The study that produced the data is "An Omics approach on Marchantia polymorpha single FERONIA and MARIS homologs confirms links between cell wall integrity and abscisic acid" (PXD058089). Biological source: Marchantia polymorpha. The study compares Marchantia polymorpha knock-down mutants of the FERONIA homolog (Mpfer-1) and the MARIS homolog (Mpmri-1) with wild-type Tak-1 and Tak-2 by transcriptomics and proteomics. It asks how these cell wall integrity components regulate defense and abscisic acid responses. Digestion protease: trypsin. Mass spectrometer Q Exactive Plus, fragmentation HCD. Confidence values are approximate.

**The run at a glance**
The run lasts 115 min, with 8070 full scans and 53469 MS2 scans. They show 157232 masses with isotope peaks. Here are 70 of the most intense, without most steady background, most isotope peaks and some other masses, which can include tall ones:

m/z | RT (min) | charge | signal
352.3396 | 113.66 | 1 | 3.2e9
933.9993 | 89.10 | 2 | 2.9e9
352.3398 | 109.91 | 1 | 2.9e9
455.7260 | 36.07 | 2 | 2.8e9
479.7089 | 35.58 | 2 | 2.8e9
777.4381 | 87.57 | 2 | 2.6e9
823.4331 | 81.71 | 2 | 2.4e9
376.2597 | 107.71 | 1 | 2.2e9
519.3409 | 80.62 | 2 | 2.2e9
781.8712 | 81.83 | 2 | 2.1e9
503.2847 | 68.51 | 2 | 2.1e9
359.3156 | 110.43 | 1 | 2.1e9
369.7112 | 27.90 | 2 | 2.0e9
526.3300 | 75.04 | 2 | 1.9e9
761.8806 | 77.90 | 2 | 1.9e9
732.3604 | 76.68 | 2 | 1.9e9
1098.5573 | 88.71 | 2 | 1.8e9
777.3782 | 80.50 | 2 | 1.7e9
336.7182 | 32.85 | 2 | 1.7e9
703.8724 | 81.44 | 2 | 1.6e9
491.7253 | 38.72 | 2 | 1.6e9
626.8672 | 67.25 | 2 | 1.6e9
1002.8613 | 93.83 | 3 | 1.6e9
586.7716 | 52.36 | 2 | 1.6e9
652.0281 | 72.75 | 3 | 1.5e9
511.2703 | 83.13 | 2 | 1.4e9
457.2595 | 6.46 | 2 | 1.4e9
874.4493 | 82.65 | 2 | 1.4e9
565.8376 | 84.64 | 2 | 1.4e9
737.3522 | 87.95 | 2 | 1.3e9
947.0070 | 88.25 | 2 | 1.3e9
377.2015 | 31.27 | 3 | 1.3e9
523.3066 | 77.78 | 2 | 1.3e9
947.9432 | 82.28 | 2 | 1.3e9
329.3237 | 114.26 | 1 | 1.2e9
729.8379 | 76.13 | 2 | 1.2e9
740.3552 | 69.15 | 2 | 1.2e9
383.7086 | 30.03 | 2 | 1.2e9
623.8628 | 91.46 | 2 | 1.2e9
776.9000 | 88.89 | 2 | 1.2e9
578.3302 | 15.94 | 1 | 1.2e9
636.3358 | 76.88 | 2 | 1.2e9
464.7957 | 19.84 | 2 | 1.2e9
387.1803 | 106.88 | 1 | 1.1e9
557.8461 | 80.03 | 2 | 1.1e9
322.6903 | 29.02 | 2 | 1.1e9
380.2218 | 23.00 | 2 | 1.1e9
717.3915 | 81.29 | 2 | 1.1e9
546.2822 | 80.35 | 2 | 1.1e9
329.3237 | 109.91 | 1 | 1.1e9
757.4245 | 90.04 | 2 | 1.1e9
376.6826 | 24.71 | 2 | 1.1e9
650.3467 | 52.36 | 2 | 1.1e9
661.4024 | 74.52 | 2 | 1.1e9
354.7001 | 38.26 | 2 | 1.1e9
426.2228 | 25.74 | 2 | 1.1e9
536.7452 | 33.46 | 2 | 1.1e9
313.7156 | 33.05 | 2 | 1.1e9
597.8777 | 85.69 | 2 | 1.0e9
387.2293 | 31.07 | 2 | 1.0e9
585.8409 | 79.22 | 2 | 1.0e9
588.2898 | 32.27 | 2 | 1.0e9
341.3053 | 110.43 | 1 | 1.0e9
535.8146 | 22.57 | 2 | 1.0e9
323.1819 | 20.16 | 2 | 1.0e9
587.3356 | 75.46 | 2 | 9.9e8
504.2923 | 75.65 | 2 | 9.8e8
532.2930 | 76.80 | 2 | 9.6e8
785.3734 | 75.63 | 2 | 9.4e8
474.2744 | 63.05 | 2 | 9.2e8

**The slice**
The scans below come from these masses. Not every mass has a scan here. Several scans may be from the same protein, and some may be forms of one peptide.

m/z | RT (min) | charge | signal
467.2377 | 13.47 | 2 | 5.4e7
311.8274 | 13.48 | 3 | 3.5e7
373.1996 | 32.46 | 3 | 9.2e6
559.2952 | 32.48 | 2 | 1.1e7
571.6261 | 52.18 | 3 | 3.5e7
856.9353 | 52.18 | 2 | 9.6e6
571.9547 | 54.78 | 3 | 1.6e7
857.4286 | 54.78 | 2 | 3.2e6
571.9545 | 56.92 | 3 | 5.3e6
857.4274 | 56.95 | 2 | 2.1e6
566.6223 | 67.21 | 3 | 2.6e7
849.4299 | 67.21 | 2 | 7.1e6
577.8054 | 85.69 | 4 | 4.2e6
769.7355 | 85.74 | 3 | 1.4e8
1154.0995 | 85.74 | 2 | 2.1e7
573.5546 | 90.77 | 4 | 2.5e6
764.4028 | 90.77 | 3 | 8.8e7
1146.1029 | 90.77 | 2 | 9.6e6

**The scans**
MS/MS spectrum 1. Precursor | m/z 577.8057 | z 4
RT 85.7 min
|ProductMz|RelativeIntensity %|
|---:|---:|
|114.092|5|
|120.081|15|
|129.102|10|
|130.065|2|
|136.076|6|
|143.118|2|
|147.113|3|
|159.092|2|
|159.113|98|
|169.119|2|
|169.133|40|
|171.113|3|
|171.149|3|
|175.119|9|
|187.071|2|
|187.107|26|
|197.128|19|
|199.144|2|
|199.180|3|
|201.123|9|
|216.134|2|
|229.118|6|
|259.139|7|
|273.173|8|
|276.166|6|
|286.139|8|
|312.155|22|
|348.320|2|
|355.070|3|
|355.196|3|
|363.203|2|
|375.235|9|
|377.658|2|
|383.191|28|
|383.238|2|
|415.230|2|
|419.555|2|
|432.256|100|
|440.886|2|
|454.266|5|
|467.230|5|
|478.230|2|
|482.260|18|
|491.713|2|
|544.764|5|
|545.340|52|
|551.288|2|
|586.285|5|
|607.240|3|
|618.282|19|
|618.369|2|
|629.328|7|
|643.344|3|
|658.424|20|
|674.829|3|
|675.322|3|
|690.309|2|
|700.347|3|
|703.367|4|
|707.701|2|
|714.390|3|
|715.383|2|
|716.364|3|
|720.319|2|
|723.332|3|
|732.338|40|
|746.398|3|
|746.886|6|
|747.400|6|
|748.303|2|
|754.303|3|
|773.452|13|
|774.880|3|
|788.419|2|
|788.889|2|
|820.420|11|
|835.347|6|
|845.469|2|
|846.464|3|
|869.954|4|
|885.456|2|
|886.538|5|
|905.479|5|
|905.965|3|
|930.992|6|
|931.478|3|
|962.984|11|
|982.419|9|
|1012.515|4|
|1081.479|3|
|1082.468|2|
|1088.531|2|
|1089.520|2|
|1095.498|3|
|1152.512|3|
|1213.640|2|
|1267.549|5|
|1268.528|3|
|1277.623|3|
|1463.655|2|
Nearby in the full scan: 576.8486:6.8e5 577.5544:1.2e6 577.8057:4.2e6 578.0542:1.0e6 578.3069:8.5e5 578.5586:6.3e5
Annotation:
| m/z | ion |
|---|---|
| 175.12 | y1 +R |
| 276.17 | y2 +T |
| 375.24 | y3 +V |
| 432.26 | y4 +G |
| 545.34 | y5 +I |
| 273.17 | y5^2 |
| 658.42 | y6 +I |
| 773.45 | y7 +D |
| 886.54 | y8 +I |
| 703.37 | y12^2 |
| 746.89 | y13^2 +S |
| 820.42 | y14^2 +F |
| 869.95 | y15^2 +V |
| 905.48 | y16^2 +A |
| 962.98 | y17^2 +D |
| 1012.52 | y18^2 +V |
| 707.70 | y19^3 +P |
| 187.11 | b2 +SV |
| 259.14 | y2-NH3 |
| 415.23 | y4-NH3 |
| 1213.64 | y11-CH4SO |
| 788.42 | y14-CH4SO^2 |
| 930.99 | y17-CH4SO^2 |
| 159.11 | a2 |
| 143.12 | int AV-CO |
| 169.13 | int VP-CO |
| 171.11 | int AV |
| 187.07 | int DA |
| 197.13 | int VP |
| 201.12 | int VT |
| 216.13 | int SK |
| 229.12 | int ID |
| 286.14 | int VDA |
| 312.16 | int PVD |
| 363.20 | int FSK |
| 383.19 | int PVDA |
| 478.23 | int FSKD |
| 482.26 | int PVDAV |
| 629.33 | int PVDAVF |
| 120.08 | imm(F) |
ID: SVPVDAVFSKDEM(+15.99)IDIIGVTR at M+1
Assignment confidence: very strong, 99%
From: Ribosomal protein L3 (AXG93_461s1200, A0A176VDP4)

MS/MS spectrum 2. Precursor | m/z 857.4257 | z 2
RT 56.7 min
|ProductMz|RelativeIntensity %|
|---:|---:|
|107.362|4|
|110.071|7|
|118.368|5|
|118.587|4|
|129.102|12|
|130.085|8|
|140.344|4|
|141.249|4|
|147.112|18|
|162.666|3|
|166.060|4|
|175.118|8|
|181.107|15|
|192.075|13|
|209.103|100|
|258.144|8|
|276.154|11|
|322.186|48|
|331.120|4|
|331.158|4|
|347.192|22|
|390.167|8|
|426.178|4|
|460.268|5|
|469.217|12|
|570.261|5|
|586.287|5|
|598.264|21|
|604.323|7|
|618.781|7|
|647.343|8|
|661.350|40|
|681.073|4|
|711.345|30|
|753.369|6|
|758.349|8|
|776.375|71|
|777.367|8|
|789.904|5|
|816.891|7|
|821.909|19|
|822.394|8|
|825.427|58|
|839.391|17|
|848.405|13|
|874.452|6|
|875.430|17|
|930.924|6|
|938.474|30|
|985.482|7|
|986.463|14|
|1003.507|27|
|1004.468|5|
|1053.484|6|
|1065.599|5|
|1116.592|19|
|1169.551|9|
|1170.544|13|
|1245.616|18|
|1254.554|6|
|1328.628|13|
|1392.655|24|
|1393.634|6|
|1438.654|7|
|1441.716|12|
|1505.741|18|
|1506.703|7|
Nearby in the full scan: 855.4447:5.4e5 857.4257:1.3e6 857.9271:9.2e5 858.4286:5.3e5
Annotation:
| m/z | ion |
|---|---|
| 147.11 | y1 +K |
| 276.15 | y2 +E |
| 347.19 | y3 +A |
| 460.27 | y4 +I |
| 604.32 | y6 +GS |
| 661.35 | y7 +G |
| 776.38 | y8 +N(+0.98) |
| 875.43 | y9 +V |
| 1003.51 | y10 +Q |
| 1116.59 | y11 +I |
| 1245.62 | y12 +E |
| 1392.66 | y13 +M(+15.99) |
| 1505.74 | y14 +L |
| 753.37 | y14^2 |
| 821.91 | y15^2 +H |
| 209.10 | b2 +AH |
| 322.19 | b3 +L |
| 469.22 | b4 +M(+15.99) |
| 598.26 | b5 +E |
| 711.35 | b6 +I |
| 938.47 | b8 +QV |
| 1053.48 | b9 +N(+0.98) |
| 1254.55 | b12 +GGS |
| 129.10 | y1-H2O |
| 130.09 | y1-NH3 |
| 258.14 | y2-H2O |
| 985.48 | y10-H2O |
| 986.46 | y10-NH3 |
| 789.90 | y15-CH4SO^2 |
| 647.34 | b6-CH4SO |
| 822.39 | b7-NH3 |
| 618.78 | b12-H2O^2 |
| 181.11 | a2 |
| 825.43 | precursor-CH4SO^2 |
| 390.17 | int LM(+15.99)E |
| 110.07 | imm(H) |
ID: AHLM(+15.99)EIQVN(+0.98)GGSIAEK
Assignment confidence: very strong, 99%
From: Ribosomal protein L3 (AXG93_461s1200, A0A176VDP4)

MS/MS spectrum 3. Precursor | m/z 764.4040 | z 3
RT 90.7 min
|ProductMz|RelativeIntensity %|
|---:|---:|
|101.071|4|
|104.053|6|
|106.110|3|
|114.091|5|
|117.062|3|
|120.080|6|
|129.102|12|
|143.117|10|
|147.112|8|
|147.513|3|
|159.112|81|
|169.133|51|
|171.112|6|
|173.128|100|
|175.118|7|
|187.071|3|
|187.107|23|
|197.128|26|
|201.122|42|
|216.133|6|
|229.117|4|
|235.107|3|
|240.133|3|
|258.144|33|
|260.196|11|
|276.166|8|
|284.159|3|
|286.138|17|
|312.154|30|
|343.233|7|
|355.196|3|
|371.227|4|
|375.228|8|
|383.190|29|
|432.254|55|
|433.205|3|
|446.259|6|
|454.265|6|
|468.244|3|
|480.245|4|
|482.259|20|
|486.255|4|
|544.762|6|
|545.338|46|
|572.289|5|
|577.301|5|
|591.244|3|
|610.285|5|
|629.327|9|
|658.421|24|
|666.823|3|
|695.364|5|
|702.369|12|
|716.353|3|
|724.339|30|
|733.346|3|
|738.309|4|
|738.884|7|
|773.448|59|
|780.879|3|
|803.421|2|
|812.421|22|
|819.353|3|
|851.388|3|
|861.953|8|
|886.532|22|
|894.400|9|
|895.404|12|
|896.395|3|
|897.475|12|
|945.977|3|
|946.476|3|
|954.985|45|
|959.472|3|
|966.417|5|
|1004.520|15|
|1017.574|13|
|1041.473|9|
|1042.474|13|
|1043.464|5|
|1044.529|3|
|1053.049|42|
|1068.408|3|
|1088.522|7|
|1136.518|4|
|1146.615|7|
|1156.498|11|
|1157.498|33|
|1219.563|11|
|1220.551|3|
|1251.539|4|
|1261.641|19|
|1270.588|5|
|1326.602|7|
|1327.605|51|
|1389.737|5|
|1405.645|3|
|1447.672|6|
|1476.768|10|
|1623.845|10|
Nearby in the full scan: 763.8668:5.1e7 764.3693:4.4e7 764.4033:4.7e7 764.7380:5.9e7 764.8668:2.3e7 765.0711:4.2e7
Annotation:
| m/z | ion |
|---|---|
| 175.12 | y1 +R |
| 276.17 | y2 +T |
| 432.25 | y4 +GV |
| 545.34 | y5 +I |
| 658.42 | y6 +I |
| 773.45 | y7 +D |
| 886.53 | y8 +I |
| 1017.57 | y9 +M |
| 1146.62 | y10 +E |
| 1261.64 | y11 +D |
| 1389.74 | y12 +K |
| 695.36 | y12^2 |
| 1476.77 | y13 +S |
| 738.88 | y13^2 |
| 1623.85 | y14 +F |
| 812.42 | y14^2 |
| 861.95 | y15^2 +V |
| 897.48 | y16^2 +A |
| 954.99 | y17^2 +D |
| 1004.52 | y18^2 +V |
| 1053.05 | y19^2 +P |
| 702.37 | y19^3 |
| 187.11 | b2 +SV |
| 284.16 | b3 +P |
| 803.42 | y14-H2O^2 |
| 945.98 | y17-H2O^2 |
| 946.48 | y17-NH3^2 |
| 1044.53 | y19-NH3^2 |
| 480.25 | b5-H2O |
| 159.11 | a2 |
| 143.12 | int AV-CO |
| 169.13 | int VP-CO |
| 171.11 | int AV |
| 187.07 | int DA |
| 197.13 | int VP |
| 216.13 | int SK |
| 229.12 | int ID |
| 235.11 | int FS |
| 286.14 | int VDA |
| 312.15 | int PVD |
| 383.19 | int PVDA |
| 433.21 | int DAVF |
| 482.26 | int PVDAV |
| 629.33 | int PVDAVF |
| 104.05 | imm(M) |
| 120.08 | imm(F) |
ID: SVPVDAVFSKDEMIDIIGVTR
Assignment confidence: very strong, 99%
From: Ribosomal protein L3 (AXG93_461s1200, A0A176VDP4)
Likely also present: TVGLDFEGMMADIK (2+), giving y1 147.11, b2 201.12, b3 258.14, y2 260.20, b4 371.23, y4 446.26, b5 486.26, y5 577.30, y8 894.40, y9 1041.47, y10 1156.50, y12 1326.60

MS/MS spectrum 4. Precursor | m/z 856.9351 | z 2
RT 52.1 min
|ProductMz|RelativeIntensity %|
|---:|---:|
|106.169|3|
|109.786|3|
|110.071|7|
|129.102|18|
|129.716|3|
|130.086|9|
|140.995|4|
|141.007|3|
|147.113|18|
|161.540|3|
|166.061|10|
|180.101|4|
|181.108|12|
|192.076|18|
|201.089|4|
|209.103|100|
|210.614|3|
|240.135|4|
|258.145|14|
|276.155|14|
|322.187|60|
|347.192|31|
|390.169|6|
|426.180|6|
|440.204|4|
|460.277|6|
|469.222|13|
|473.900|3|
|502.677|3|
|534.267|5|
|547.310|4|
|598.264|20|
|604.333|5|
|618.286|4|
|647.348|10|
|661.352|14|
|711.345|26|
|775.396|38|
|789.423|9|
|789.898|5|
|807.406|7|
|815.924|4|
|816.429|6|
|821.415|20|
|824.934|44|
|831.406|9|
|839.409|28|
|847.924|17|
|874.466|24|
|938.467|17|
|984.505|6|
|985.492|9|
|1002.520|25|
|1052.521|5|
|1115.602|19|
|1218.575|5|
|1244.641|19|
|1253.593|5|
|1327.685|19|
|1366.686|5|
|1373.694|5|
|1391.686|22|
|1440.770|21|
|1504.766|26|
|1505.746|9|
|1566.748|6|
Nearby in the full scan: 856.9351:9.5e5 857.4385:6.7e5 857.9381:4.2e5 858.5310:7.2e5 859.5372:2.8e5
Against scan 2, this peptide measures about 0.98 Da lighter. Recurring here: scan 2's b6, b8, y1, y2, y3, y4, y6 and y7. Moved by the same mass: that scan's b9 to 1052.52, b12 to 1253.59, y8 to 775.40, y9 to 874.47, y10 to 1002.52.
Annotation:
| m/z | ion |
|---|---|
| 147.11 | y1 +K |
| 276.16 | y2 +E |
| 347.19 | y3 +A |
| 460.28 | y4 +I |
| 547.31 | y5 +S |
| 604.33 | y6 +G |
| 661.35 | y7 +G |
| 775.40 | y8 +N |
| 874.47 | y9 +V |
| 1002.52 | y10 +Q |
| 1115.60 | y11 +I |
| 1244.64 | y12 +E |
| 1391.69 | y13 +M(+15.99) |
| 1504.77 | y14 +L |
| 821.42 | y15^2 +H |
| 209.10 | b2 +AH |
| 322.19 | b3 +L |
| 469.22 | b4 +M(+15.99) |
| 598.26 | b5 +E |
| 711.35 | b6 +I |
| 839.41 | b7 +Q |
| 938.47 | b8 +V |
| 1052.52 | b9 +N |
| 1253.59 | b12 +GGS |
| 1366.69 | b13 +I |
| 1566.75 | b15 +AE |
| 129.10 | y1-H2O |
| 130.09 | y1-NH3 |
| 258.15 | y2-H2O |
| 984.51 | y10-H2O |
| 985.49 | y10-NH3 |
| 1327.69 | y13-CH4SO |
| 1440.77 | y14-CH4SO |
| 534.27 | b5-CH4SO |
| 647.35 | b6-CH4SO |
| 181.11 | a2 |
| 824.93 | precursor-CH4SO^2 |
| 847.92 | precursor-H2O^2 |
| 201.09 | int AE |
| 390.17 | int LM(+15.99)E |
| 110.07 | imm(H) |
ID: AHLM(+15.99)EIQVNGGSIAEK
Assignment confidence: very strong, 99%
From: Ribosomal protein L3 (AXG93_461s1200, A0A176VDP4)

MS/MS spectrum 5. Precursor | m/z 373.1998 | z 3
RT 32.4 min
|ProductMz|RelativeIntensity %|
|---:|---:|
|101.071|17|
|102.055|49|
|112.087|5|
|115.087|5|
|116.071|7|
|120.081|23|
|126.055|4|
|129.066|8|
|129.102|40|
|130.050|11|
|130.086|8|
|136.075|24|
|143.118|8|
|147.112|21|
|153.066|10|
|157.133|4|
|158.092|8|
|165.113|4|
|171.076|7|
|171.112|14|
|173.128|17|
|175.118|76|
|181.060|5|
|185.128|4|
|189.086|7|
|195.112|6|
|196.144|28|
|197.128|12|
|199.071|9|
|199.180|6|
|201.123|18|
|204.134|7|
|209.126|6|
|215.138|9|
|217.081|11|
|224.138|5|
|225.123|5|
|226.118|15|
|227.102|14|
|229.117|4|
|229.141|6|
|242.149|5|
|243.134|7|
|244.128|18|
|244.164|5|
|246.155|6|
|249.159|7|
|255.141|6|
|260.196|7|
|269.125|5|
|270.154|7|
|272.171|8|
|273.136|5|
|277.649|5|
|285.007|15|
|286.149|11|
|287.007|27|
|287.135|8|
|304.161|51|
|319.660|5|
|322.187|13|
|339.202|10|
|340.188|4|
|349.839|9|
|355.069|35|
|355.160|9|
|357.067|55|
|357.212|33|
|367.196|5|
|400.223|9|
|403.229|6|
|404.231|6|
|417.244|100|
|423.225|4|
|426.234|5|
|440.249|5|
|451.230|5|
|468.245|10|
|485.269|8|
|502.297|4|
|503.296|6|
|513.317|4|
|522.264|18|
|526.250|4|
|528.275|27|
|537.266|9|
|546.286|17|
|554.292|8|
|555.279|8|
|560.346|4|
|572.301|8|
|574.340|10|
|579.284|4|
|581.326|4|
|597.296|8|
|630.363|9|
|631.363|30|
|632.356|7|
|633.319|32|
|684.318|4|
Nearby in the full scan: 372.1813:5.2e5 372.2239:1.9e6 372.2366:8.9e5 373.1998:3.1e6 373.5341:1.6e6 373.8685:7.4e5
Annotation:
| m/z | ion |
|---|---|
| 175.12 | y1 +R |
| 304.16 | y2 +E |
| 417.24 | y3 +L |
| 209.13 | y3^2 |
| 546.29 | y4 +E |
| 633.32 | y5 +S |
| 244.13 | b2 +KD |
| 357.21 | b3 +I |
| 485.27 | b4 +Q |
| 572.30 | b5 +S |
| 158.09 | y1-NH3 |
| 286.15 | y2-H2O |
| 287.14 | y2-NH3 |
| 528.28 | y4-H2O |
| 226.12 | b2-H2O |
| 227.10 | b2-NH3 |
| 339.20 | b3-H2O |
| 340.19 | b3-NH3 |
| 468.25 | b4-NH3 |
| 554.29 | b5-H2O |
| 555.28 | b5-NH3 |
| 277.65 | b5-H2O^2 |
| 684.32 | b6-NH3 |
| 367.20 | precursor-H2O^3 |
| 101.07 | imm(Q) |
| 102.06 | imm(E) |
| 112.09 | imm(R-NH3) |
ID: KDIQSELER
Assignment confidence: very strong, 99%
From: Ribosomal protein L3 (AXG93_461s1200, A0A176VDP4)

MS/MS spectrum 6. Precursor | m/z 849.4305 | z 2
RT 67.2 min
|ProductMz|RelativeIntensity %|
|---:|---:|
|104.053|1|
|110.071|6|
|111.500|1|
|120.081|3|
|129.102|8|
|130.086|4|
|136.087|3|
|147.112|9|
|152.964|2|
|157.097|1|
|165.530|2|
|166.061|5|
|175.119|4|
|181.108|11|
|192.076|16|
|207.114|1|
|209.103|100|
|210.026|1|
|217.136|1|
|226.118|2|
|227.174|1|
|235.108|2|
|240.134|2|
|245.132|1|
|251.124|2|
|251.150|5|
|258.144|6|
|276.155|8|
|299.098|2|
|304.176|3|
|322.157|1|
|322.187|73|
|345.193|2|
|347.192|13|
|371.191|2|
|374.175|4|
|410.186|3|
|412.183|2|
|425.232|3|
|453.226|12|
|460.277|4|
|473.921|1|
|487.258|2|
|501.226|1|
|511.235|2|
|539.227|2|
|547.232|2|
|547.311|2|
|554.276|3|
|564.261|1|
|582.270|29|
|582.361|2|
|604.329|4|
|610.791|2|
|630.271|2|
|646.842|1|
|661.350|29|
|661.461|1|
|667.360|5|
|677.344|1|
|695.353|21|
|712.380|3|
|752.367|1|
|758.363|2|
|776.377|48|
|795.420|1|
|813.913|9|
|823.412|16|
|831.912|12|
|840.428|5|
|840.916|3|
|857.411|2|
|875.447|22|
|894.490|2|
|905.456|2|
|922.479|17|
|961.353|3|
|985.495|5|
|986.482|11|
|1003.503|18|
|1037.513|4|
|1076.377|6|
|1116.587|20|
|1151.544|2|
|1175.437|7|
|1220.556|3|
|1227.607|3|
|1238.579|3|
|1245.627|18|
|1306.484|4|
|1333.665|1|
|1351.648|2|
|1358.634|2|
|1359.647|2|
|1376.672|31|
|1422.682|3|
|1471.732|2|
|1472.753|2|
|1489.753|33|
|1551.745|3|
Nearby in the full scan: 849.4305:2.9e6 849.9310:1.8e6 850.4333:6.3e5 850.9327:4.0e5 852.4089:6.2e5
Compared with scan 2, the neutral mass is about 15.99 Da lighter. Shared peaks include that scan's y4, y6, y7, y8, y9, y10, y11 and y12. Shifted by that mass: that scan's b4 to 453.23, b5 to 582.27, b6 to 695.35, b8 to 922.48, b9 to 1037.51.
Annotation:
| m/z | ion |
|---|---|
| 147.11 | y1 +K |
| 276.16 | y2 +E |
| 347.19 | y3 +A |
| 460.28 | y4 +I |
| 547.31 | y5 +S |
| 604.33 | y6 +G |
| 661.35 | y7 +G |
| 776.38 | y8 +N(+0.98) |
| 875.45 | y9 +V |
| 1003.50 | y10 +Q |
| 1116.59 | y11 +I |
| 1245.63 | y12 +E |
| 1376.67 | y13 +M |
| 1489.75 | y14 +L |
| 813.91 | y15^2 +H |
| 209.10 | b2 +AH |
| 322.19 | b3 +L |
| 453.23 | b4 +M |
| 582.27 | b5 +E |
| 695.35 | b6 +I |
| 823.41 | b7 +Q |
| 922.48 | b8 +V |
| 1037.51 | b9 +N(+0.98) |
| 1151.54 | b11 +GG |
| 1238.58 | b12 +S |
| 1551.75 | b15 +IAE |
| 129.10 | y1-H2O |
| 130.09 | y1-NH3 |
| 258.14 | y2-H2O |
| 758.36 | y8-H2O |
| 985.50 | y10-H2O |
| 986.48 | y10-NH3 |
| 1359.65 | y13-NH3 |
| 1471.73 | y14-H2O |
| 304.18 | b3-H2O |
| 564.26 | b5-H2O |
| 677.34 | b6-H2O |
| 905.46 | b8-NH3 |
| 610.79 | b12-H2O^2 |
| 1333.67 | b13-H2O |
| 181.11 | a2 |
| 425.23 | a4 |
| 554.28 | a5 |
| 667.36 | a6 |
| 795.42 | a7 |
| 894.49 | a8 |
| 840.43 | precursor-H2O^2 |
| 840.92 | precursor-NH3^2 |
| 217.14 | int LM-CO |
| 245.13 | int LM |
| 251.15 | int HL |
| 371.19 | int EIQ |
| 374.18 | int LME |
| 487.26 | int LMEI |
| 511.24 | int HLME |
| 104.05 | imm(M) |
| 110.07 | imm(H) |
ID: AHLMEIQVN(+0.98)GGSIAEK
Assignment confidence: very strong, 99%
From: Ribosomal protein L3 (AXG93_461s1200, A0A176VDP4)

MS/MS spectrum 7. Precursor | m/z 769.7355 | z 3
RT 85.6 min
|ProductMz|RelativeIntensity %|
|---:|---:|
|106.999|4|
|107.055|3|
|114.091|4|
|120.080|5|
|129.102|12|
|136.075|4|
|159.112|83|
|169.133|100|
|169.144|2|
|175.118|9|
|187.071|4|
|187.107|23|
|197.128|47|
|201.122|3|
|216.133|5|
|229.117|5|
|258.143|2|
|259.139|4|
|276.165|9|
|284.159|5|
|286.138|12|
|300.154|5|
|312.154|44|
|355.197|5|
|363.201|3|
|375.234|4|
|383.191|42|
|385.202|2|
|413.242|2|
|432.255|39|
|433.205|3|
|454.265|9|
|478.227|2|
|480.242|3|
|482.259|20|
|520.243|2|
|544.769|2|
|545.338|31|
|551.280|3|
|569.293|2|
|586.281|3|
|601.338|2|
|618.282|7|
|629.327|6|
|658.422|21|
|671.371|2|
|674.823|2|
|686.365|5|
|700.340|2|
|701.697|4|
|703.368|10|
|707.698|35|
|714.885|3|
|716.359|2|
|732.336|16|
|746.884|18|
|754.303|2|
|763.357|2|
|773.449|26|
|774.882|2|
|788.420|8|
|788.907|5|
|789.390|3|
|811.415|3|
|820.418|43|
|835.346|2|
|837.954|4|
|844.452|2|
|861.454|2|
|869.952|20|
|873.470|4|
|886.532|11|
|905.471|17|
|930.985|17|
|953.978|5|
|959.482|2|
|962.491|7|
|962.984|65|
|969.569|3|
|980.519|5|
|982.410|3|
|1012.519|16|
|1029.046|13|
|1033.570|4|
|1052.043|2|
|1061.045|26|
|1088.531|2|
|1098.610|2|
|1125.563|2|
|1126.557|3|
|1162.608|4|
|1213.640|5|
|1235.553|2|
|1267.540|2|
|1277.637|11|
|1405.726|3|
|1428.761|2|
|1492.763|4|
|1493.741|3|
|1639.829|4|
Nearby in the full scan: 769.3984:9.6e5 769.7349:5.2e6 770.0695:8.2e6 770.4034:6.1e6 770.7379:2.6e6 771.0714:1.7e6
Relative to scan 3, this peptide measures about 15.99 Da heavier. Recurring here: scan 3's b3, y1, y2, y4, y5, y6, y7 and y8. Moved by the same mass, divided by the ion's charge: scan 3's y9 to 1033.57, y10 to 1162.61, y11 to 1277.64, y12 to 1405.73, y12^2 to 703.37.
Annotation:
| m/z | ion |
|---|---|
| 175.12 | y1 +R |
| 276.17 | y2 +T |
| 375.23 | y3 +V |
| 432.26 | y4 +G |
| 545.34 | y5 +I |
| 658.42 | y6 +I |
| 773.45 | y7 +D |
| 886.53 | y8 +I |
| 1033.57 | y9 +M(+15.99) |
| 1162.61 | y10 +E |
| 1277.64 | y11 +D |
| 1405.73 | y12 +K |
| 703.37 | y12^2 |
| 1492.76 | y13 +S |
| 746.88 | y13^2 |
| 1639.83 | y14 +F |
| 820.42 | y14^2 |
| 869.95 | y15^2 +V |
| 905.47 | y16^2 +A |
| 962.98 | y17^2 +D |
| 1012.52 | y18^2 +V |
| 1061.05 | y19^2 +P |
| 707.70 | y19^3 |
| 187.11 | b2 +SV |
| 284.16 | b3 +P |
| 569.29 | b6 +VDA |
| 259.14 | y2-NH3 |
| 969.57 | y9-CH4SO |
| 1098.61 | y10-CH4SO |
| 1213.64 | y11-CH4SO |
| 671.37 | y12-CH4SO^2 |
| 1428.76 | y13-CH4SO |
| 714.89 | y13-CH4SO^2 |
| 788.42 | y14-CH4SO^2 |
| 811.42 | y14-H2O^2 |
| 837.95 | y15-CH4SO^2 |
| 873.47 | y16-CH4SO^2 |
| 930.99 | y17-CH4SO^2 |
| 953.98 | y17-H2O^2 |
| 980.52 | y18-CH4SO^2 |
| 1029.05 | y19-CH4SO^2 |
| 1052.04 | y19-H2O^2 |
| 480.24 | b5-H2O |
| 551.28 | b6-H2O |
| 159.11 | a2 |
| 169.13 | int VP-CO |
| 187.07 | int DA |
| 197.13 | int VP |
| 201.12 | int VT |
| 216.13 | int SK |
| 229.12 | int ID |
| 258.14 | int GVT |
| 286.14 | int VDA |
| 312.15 | int PVD |
| 363.20 | int FSK |
| 383.19 | int PVDA |
| 433.21 | int DAVF |
| 478.23 | int FSKD |
| 482.26 | int PVDAV |
| 629.33 | int PVDAVF |
| 120.08 | imm(F) |
ID: SVPVDAVFSKDEM(+15.99)IDIIGVTR
Assignment confidence: very strong, 99%
From: Ribosomal protein L3 (AXG93_461s1200, A0A176VDP4)

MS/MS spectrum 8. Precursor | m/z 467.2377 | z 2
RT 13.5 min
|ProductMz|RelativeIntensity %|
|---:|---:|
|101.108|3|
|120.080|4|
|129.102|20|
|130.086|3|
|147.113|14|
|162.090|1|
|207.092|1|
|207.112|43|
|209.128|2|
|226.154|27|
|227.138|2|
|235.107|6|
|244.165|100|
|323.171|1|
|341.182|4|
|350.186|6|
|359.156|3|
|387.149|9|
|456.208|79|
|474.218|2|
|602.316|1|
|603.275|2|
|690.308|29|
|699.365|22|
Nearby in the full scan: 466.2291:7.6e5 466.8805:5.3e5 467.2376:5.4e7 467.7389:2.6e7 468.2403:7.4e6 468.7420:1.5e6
Annotation:
| m/z | ion |
|---|---|
| 147.11 | y1 +K |
| 244.17 | y2 +P |
| 474.22 | y4 +DD |
| 602.32 | y5 +K |
| 699.37 | y6 +P |
| 350.19 | y6^2 |
| 235.11 | b2 +SF |
| 690.31 | b6 |
| 129.10 | y1-H2O |
| 130.09 | y1-NH3 |
| 226.15 | y2-H2O |
| 227.14 | y2-NH3 |
| 341.18 | y3-H2O |
| 456.21 | y4-H2O |
| 207.11 | a2 |
| 359.16 | int KDD |
| 101.11 | imm(K) |
| 120.08 | imm(F) |
ID: SFPKDDPK
Assignment confidence: very strong, 99%
From: Ribosomal protein L3 (AXG93_461s1200, A0A176VDP4)

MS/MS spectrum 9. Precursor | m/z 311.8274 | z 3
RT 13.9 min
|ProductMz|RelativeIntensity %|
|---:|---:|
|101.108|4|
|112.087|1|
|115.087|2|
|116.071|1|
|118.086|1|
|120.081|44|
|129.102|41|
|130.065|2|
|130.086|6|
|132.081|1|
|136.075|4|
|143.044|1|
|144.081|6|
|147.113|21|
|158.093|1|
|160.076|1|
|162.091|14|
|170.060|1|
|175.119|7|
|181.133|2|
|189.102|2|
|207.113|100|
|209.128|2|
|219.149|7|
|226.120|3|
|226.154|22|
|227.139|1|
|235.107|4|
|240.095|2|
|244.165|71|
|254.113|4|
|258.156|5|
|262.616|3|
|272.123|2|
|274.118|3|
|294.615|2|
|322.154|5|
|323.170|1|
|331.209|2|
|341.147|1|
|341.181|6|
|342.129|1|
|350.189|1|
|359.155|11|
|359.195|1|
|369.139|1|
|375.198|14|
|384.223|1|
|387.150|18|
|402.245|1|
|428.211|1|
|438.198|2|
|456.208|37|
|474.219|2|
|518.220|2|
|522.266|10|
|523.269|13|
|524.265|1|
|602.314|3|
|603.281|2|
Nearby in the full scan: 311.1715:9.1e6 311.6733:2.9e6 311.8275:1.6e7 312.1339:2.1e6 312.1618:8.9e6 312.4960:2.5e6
The same neutral mass as scan 8, in a different charge state and at about the same time. Shared peaks include scan 8's b2, y1, y2, y4, y5 and y6^2.
Annotation:
| m/z | ion |
|---|---|
| 147.11 | y1 +K |
| 244.17 | y2 +P |
| 359.20 | y3 +D |
| 474.22 | y4 +D |
| 602.31 | y5 +K |
| 350.19 | y6^2 +P |
| 235.11 | b2 +SF |
| 129.10 | y1-H2O |
| 130.09 | y1-NH3 |
| 226.15 | y2-H2O |
| 227.14 | y2-NH3 |
| 341.18 | y3-H2O |
| 456.21 | y4-H2O |
| 207.11 | a2 |
| 359.16 | int KDD |
| 101.11 | imm(K) |
| 120.08 | imm(F) |
ID: SFPKDDPK
Assignment confidence: very strong, 99%
From: Ribosomal protein L3 (AXG93_461s1200, A0A176VDP4)

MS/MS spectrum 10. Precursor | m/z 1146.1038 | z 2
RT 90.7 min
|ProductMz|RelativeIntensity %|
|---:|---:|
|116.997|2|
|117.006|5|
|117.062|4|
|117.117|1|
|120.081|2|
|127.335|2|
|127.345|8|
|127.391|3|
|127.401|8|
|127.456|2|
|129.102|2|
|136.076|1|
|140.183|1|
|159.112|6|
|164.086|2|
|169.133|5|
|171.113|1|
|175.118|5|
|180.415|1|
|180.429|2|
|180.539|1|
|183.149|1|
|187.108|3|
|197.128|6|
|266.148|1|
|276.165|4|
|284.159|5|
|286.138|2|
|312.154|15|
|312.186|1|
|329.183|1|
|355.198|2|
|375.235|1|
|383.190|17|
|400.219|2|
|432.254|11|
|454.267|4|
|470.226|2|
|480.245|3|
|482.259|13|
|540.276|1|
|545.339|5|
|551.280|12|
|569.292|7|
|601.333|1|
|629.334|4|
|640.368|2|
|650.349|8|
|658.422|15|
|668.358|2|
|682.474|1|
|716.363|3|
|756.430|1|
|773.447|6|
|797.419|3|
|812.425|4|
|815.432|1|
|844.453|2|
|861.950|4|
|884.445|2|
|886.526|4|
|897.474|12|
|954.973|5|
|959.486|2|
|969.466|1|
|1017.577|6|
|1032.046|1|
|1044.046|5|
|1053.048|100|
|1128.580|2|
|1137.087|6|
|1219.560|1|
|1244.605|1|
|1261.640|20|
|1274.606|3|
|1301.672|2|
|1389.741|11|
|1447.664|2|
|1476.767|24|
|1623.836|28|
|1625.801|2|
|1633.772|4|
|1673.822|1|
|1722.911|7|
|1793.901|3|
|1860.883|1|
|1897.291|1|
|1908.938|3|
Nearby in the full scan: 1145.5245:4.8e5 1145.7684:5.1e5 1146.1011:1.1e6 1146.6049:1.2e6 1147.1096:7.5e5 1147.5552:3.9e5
The same neutral mass as scan 3, at another charge and at about the same time. Recurring here: that scan's y11, y12, y13, y14, y14^2, y15^2, y16^2 and y19^2.
Annotation:
| m/z | ion |
|---|---|
| 175.12 | y1 +R |
| 276.17 | y2 +T |
| 375.24 | y3 +V |
| 432.25 | y4 +G |
| 545.34 | y5 +I |
| 658.42 | y6 +I |
| 773.45 | y7 +D |
| 886.53 | y8 +I |
| 1017.58 | y9 +M |
| 1261.64 | y11 +DE |
| 1389.74 | y12 +K |
| 1476.77 | y13 +S |
| 1623.84 | y14 +F |
| 812.43 | y14^2 |
| 1722.91 | y15 +V |
| 861.95 | y15^2 |
| 897.47 | y16^2 +A |
| 1053.05 | y19^2 +PVD |
| 187.11 | b2 +SV |
| 284.16 | b3 +P |
| 569.29 | b6 +VDA |
| 668.36 | b7 +V |
| 815.43 | b8 +F |
| 1633.77 | b15 |
| 756.43 | y7-NH3 |
| 1244.61 | y11-NH3 |
| 1044.05 | y19-H2O^2 |
| 266.15 | b3-H2O |
| 480.25 | b5-H2O |
| 551.28 | b6-H2O |
| 650.35 | b7-H2O |
| 797.42 | b8-H2O |
| 884.45 | b9-H2O |
| 159.11 | a2 |
| 640.37 | a7 |
| 1137.09 | precursor-H2O^2 |
| 169.13 | int VP-CO |
| 171.11 | int AV |
| 197.13 | int VP |
| 286.14 | int VDA |
| 312.15 | int PVD |
| 383.19 | int PVDA |
| 482.26 | int PVDAV |
| 120.08 | imm(F) |
ID: SVPVDAVFSKDEMIDIIGVTR
Assignment confidence: very strong, 99%
From: Ribosomal protein L3 (AXG93_461s1200, A0A176VDP4)

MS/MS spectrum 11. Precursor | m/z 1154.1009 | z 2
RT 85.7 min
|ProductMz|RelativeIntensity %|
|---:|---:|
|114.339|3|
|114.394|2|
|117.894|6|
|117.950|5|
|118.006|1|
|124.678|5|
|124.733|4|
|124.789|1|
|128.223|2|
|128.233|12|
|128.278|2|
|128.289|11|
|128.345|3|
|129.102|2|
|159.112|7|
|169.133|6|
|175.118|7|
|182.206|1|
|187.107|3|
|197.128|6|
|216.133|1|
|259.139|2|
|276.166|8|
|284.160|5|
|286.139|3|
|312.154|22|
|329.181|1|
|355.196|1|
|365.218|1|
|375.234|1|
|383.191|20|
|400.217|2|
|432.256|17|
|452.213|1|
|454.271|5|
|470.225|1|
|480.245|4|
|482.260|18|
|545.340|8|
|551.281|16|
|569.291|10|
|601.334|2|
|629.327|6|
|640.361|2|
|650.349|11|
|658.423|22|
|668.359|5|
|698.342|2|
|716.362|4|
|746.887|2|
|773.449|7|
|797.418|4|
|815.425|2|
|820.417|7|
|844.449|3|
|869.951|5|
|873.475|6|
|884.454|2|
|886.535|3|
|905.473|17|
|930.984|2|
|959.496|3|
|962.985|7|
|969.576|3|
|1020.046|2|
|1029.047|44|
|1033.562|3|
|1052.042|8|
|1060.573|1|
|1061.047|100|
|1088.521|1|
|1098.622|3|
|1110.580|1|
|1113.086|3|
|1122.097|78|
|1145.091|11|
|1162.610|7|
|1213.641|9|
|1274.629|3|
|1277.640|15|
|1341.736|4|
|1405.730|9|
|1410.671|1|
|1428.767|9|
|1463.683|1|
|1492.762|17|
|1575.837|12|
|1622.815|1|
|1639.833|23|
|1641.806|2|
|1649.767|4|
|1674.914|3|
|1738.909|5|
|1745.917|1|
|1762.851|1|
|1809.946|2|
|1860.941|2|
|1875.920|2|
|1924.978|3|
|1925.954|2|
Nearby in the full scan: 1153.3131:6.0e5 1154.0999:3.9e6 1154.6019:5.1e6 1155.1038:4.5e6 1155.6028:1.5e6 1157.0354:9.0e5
Same neutral mass as scan 7, in a different charge state and at about the same time. The peaks in common include scan 7's y13, y13^2, y14, y14^2, y15^2, y16^2, y17^2 and y19^2.
Annotation:
| m/z | ion |
|---|---|
| 175.12 | y1 +R |
| 276.17 | y2 +T |
| 375.23 | y3 +V |
| 432.26 | y4 +G |
| 545.34 | y5 +I |
| 658.42 | y6 +I |
| 773.45 | y7 +D |
| 886.54 | y8 +I |
| 1033.56 | y9 +M(+15.99) |
| 1162.61 | y10 +E |
| 1277.64 | y11 +D |
| 1405.73 | y12 +K |
| 1492.76 | y13 +S |
| 746.89 | y13^2 |
| 1639.83 | y14 +F |
| 820.42 | y14^2 |
| 1738.91 | y15 +V |
| 869.95 | y15^2 |
| 1809.95 | y16 +A |
| 905.47 | y16^2 |
| 1924.98 | y17 +D |
| 962.99 | y17^2 |
| 1061.05 | y19^2 +PV |
| 1110.58 | y20^2 +V |
| 187.11 | b2 +SV |
| 284.16 | b3 +P |
| 569.29 | b6 +VDA |
| 668.36 | b7 +V |
| 815.43 | b8 +F |
| 1274.63 | b12 |
| 1649.77 | b15 +M(+15.99)ID |
| 1762.85 | b16 +I |
| 1875.92 | b17 +I |
| 259.14 | y2-NH3 |
| 969.58 | y9-CH4SO |
| 1213.64 | y11-CH4SO |
| 1341.74 | y12-CH4SO |
| 1428.77 | y13-CH4SO |
| 1575.84 | y14-CH4SO |
| 1622.82 | y14-NH3 |
| 873.48 | y16-CH4SO^2 |
| 930.98 | y17-CH4SO^2 |
| 1029.05 | y19-CH4SO^2 |
| 1052.04 | y19-H2O^2 |
| 365.22 | b4-H2O |
| 480.25 | b5-H2O |
| 551.28 | b6-H2O |
| 650.35 | b7-H2O |
| 797.42 | b8-H2O |
| 884.45 | b9-H2O |
| 159.11 | a2 |
| 640.36 | a7 |
| 1122.10 | precursor-CH4SO^2 |
| 1145.09 | precursor-H2O^2 |
| 169.13 | int VP-CO |
| 197.13 | int VP |
| 216.13 | int SK |
| 286.14 | int VDA |
| 312.15 | int PVD |
| 383.19 | int PVDA |
| 482.26 | int PVDAV |
| 629.33 | int PVDAVF |
ID: SVPVDAVFSKDEM(+15.99)IDIIGVTR
Assignment confidence: very strong, 99%
From: Ribosomal protein L3 (AXG93_461s1200, A0A176VDP4)

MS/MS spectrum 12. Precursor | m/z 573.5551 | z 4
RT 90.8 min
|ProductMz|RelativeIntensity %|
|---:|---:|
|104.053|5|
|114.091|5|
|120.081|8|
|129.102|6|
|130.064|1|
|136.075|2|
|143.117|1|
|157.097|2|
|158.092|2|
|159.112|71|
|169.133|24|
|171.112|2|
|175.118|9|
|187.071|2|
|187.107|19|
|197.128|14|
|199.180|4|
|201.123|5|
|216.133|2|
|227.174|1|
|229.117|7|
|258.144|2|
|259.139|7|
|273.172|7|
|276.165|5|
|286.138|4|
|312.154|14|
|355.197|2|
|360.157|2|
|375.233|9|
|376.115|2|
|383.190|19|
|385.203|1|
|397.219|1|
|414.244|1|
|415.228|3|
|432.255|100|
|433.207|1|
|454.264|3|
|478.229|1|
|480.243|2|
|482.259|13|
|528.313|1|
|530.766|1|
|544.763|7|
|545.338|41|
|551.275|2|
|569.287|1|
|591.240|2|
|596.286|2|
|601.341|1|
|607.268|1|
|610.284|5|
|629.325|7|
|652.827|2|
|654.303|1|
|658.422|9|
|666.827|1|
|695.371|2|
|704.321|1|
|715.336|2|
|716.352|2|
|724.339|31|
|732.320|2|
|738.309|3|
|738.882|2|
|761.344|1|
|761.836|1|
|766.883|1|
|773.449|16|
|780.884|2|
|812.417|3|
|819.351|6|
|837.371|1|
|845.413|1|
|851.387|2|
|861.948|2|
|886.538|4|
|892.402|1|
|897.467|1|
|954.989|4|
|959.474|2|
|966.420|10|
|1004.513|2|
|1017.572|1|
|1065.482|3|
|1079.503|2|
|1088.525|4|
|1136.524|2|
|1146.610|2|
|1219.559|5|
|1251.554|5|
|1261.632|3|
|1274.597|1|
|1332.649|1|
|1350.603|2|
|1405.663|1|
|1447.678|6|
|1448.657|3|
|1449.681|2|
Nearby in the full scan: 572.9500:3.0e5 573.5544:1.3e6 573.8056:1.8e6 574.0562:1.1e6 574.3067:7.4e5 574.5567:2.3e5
Same neutral mass as scan 3, in a different charge state and at about the same time. The peaks in common include that scan's y11, y12^2, y13^2, y14^2, y15^2, y16^2, y17^2 and y18^2.
Annotation:
| m/z | ion |
|---|---|
| 175.12 | y1 +R |
| 276.17 | y2 +T |
| 375.23 | y3 +V |
| 432.26 | y4 +G |
| 545.34 | y5 +I |
| 273.17 | y5^2 |
| 658.42 | y6 +I |
| 773.45 | y7 +D |
| 886.54 | y8 +I |
| 1017.57 | y9 +M |
| 1146.61 | y10 +E |
| 1261.63 | y11 +D |
| 695.37 | y12^2 +K |
| 738.88 | y13^2 +S |
| 812.42 | y14^2 +F |
| 861.95 | y15^2 +V |
| 897.47 | y16^2 +A |
| 954.99 | y17^2 +D |
| 1004.51 | y18^2 +V |
| 187.11 | b2 +SV |
| 569.29 | b6 |
| 1405.66 | b13 |
| 158.09 | y1-NH3 |
| 259.14 | y2-NH3 |
| 414.24 | y4-H2O |
| 415.23 | y4-NH3 |
| 528.31 | y5-NH3 |
| 480.24 | b5-H2O |
| 551.28 | b6-H2O |
| 159.11 | a2 |
| 129.10 | int GV-CO |
| 143.12 | int AV-CO |
| 157.10 | int GV |
| 169.13 | int VP-CO |
| 171.11 | int AV |
| 187.07 | int DA |
| 197.13 | int VP |
| 199.18 | int II-CO |
| 201.12 | int VT |
| 216.13 | int SK |
| 227.17 | int II |
| 229.12 | int ID |
| 258.14 | int GVT |
| 286.14 | int VDA |
| 312.15 | int PVD |
| 360.16 | int MID |
| 376.12 | int DEM |
| 383.19 | int PVDA |
| 433.21 | int DAVF |
| 478.23 | int FSKD |
| 482.26 | int PVDAV |
| 629.33 | int PVDAVF |
| 104.05 | imm(M) |
| 120.08 | imm(F) |
ID: SVPVDAVFSKDEMIDIIGVTR
Assignment confidence: very strong, 99%
From: Ribosomal protein L3 (AXG93_461s1200, A0A176VDP4)

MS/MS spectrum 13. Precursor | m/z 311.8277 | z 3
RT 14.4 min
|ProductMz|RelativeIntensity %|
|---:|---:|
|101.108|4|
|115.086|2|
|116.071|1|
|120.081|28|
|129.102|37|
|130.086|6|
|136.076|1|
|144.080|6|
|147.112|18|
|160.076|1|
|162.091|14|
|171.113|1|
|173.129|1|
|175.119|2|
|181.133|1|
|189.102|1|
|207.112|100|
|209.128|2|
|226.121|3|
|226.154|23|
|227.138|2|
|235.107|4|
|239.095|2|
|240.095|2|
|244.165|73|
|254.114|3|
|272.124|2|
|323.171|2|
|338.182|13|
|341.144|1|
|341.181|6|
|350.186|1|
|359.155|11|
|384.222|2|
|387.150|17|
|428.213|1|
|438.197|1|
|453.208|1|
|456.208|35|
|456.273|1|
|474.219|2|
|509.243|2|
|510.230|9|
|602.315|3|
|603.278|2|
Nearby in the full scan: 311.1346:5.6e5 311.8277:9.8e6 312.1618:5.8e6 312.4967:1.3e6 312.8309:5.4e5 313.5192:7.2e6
The same neutral mass as scan 8, at another charge. Shared peaks include that scan's b2, y1, y2, y4, y5 and y6^2.
Annotation:
| m/z | ion |
|---|---|
| 147.11 | y1 +K |
| 244.17 | y2 +P |
| 474.22 | y4 +DD |
| 602.32 | y5 +K |
| 350.19 | y6^2 +P |
| 235.11 | b2 +SF |
| 129.10 | y1-H2O |
| 130.09 | y1-NH3 |
| 226.15 | y2-H2O |
| 227.14 | y2-NH3 |
| 341.18 | y3-H2O |
| 456.21 | y4-H2O |
| 207.11 | a2 |
| 359.16 | int KDD |
| 101.11 | imm(K) |
| 120.08 | imm(F) |
ID: SFPKDDPK
Assignment confidence: very strong, 99%
From: Ribosomal protein L3 (AXG93_461s1200, A0A176VDP4)

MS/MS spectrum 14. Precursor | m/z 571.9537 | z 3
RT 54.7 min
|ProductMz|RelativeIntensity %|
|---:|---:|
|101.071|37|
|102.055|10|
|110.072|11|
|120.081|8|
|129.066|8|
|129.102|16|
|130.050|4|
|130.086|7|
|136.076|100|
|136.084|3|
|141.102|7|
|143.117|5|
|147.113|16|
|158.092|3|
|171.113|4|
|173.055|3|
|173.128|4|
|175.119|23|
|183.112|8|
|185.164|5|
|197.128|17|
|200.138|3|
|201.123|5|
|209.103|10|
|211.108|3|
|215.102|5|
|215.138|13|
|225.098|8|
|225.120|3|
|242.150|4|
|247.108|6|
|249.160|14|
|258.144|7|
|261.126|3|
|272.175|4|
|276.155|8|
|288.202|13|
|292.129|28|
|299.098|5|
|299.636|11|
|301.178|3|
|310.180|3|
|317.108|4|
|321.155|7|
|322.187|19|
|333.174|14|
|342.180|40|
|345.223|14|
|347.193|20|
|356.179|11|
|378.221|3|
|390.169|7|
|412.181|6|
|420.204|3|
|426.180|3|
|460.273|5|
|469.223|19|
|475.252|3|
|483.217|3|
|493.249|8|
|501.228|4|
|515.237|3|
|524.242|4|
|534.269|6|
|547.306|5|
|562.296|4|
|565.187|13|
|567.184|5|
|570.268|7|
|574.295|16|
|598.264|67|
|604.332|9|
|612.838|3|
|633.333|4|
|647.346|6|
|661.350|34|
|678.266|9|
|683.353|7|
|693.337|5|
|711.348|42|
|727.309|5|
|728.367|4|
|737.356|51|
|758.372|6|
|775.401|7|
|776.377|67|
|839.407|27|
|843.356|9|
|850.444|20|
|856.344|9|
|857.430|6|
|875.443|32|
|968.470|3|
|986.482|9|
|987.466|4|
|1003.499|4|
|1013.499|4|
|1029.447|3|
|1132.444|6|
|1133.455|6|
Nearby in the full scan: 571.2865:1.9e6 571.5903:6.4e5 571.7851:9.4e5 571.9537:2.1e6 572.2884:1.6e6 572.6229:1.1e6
The same neutral mass as scan 2, in a different charge state, but 2 min earlier. Shared peaks include that scan's y2, y3, y4, y6, y7, y8, y9 and y10.
Annotation:
| m/z | ion |
|---|---|
| 147.11 | y1 +K |
| 276.16 | y2 +E |
| 347.19 | y3 +A |
| 460.27 | y4 +I |
| 547.31 | y5 +S |
| 604.33 | y6 +G |
| 661.35 | y7 +G |
| 776.38 | y8 +N(+0.98) |
| 875.44 | y9 +V |
| 1003.50 | y10 +Q |
| 209.10 | b2 +AH |
| 322.19 | b3 +L |
| 469.22 | b4 +M(+15.99) |
| 598.26 | b5 +E |
| 299.64 | b5^2 |
| 711.35 | b6 +I |
| 356.18 | b6^2 |
| 839.41 | b7 +Q |
| 420.20 | b7^2 |
| 129.10 | y1-H2O |
| 130.09 | y1-NH3 |
| 258.14 | y2-H2O |
| 758.37 | y8-H2O |
| 857.43 | y9-H2O |
| 986.48 | y10-NH3 |
| 493.25 | y10-H2O^2 |
| 534.27 | b5-CH4SO |
| 647.35 | b6-CH4SO |
| 693.34 | b6-H2O |
| 570.27 | a5 |
| 683.35 | a6 |
| 317.11 | int N(+0.98)GGS |
| 390.17 | int LM(+15.99)E |
| 101.07 | imm(Q) |
| 102.06 | imm(E) |
| 110.07 | imm(H) |
ID: AHLM(+15.99)EIQVN(+0.98)GGSIAEK
Assignment confidence: very strong, 99%
From: Ribosomal protein L3 (AXG93_461s1200, A0A176VDP4)

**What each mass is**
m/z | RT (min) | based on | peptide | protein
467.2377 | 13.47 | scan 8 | SFPKDDPK | Ribosomal protein L3 (A0A176VDP4)
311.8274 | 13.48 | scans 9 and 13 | SFPKDDPK | Ribosomal protein L3 (A0A176VDP4)
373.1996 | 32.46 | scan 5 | KDIQSELER | Ribosomal protein L3 (A0A176VDP4)
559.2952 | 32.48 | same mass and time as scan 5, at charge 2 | KDIQSELER | Ribosomal protein L3 (A0A176VDP4)
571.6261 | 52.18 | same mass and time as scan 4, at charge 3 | AHLM(+15.99)EIQVNGGSIAEK | Ribosomal protein L3 (A0A176VDP4)
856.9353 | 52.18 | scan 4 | AHLM(+15.99)EIQVNGGSIAEK | Ribosomal protein L3 (A0A176VDP4)
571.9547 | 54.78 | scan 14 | AHLM(+15.99)EIQVN(+0.98)GGSIAEK | Ribosomal protein L3 (A0A176VDP4)
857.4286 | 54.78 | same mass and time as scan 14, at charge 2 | AHLM(+15.99)EIQVN(+0.98)GGSIAEK | Ribosomal protein L3 (A0A176VDP4)
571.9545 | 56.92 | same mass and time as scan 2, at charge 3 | AHLM(+15.99)EIQVN(+0.98)GGSIAEK | Ribosomal protein L3 (A0A176VDP4)
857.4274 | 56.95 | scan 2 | AHLM(+15.99)EIQVN(+0.98)GGSIAEK | Ribosomal protein L3 (A0A176VDP4)
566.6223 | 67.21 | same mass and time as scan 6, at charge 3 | AHLMEIQVN(+0.98)GGSIAEK | Ribosomal protein L3 (A0A176VDP4)
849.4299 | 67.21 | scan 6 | AHLMEIQVN(+0.98)GGSIAEK | Ribosomal protein L3 (A0A176VDP4)
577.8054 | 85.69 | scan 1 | SVPVDAVFSKDEM(+15.99)IDIIGVTR at M+1 | Ribosomal protein L3 (A0A176VDP4)
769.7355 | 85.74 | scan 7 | SVPVDAVFSKDEM(+15.99)IDIIGVTR | Ribosomal protein L3 (A0A176VDP4)
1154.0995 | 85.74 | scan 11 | SVPVDAVFSKDEM(+15.99)IDIIGVTR | Ribosomal protein L3 (A0A176VDP4)
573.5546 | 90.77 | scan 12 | SVPVDAVFSKDEMIDIIGVTR | Ribosomal protein L3 (A0A176VDP4)
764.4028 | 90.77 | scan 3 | SVPVDAVFSKDEMIDIIGVTR | Ribosomal protein L3 (A0A176VDP4)
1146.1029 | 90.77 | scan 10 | SVPVDAVFSKDEMIDIIGVTR | Ribosomal protein L3 (A0A176VDP4)

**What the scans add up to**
- Scans 1, 2, 3, 4, 5, 6, 7, 8, 9, 10, 11, 12, 13 and 14: 4 peptides of Ribosomal protein L3 (AXG93_461s1200, A0A176VDP4). These scans cover residues 31-38, 144-152, 179-194 and 205-225 of its 389 residues.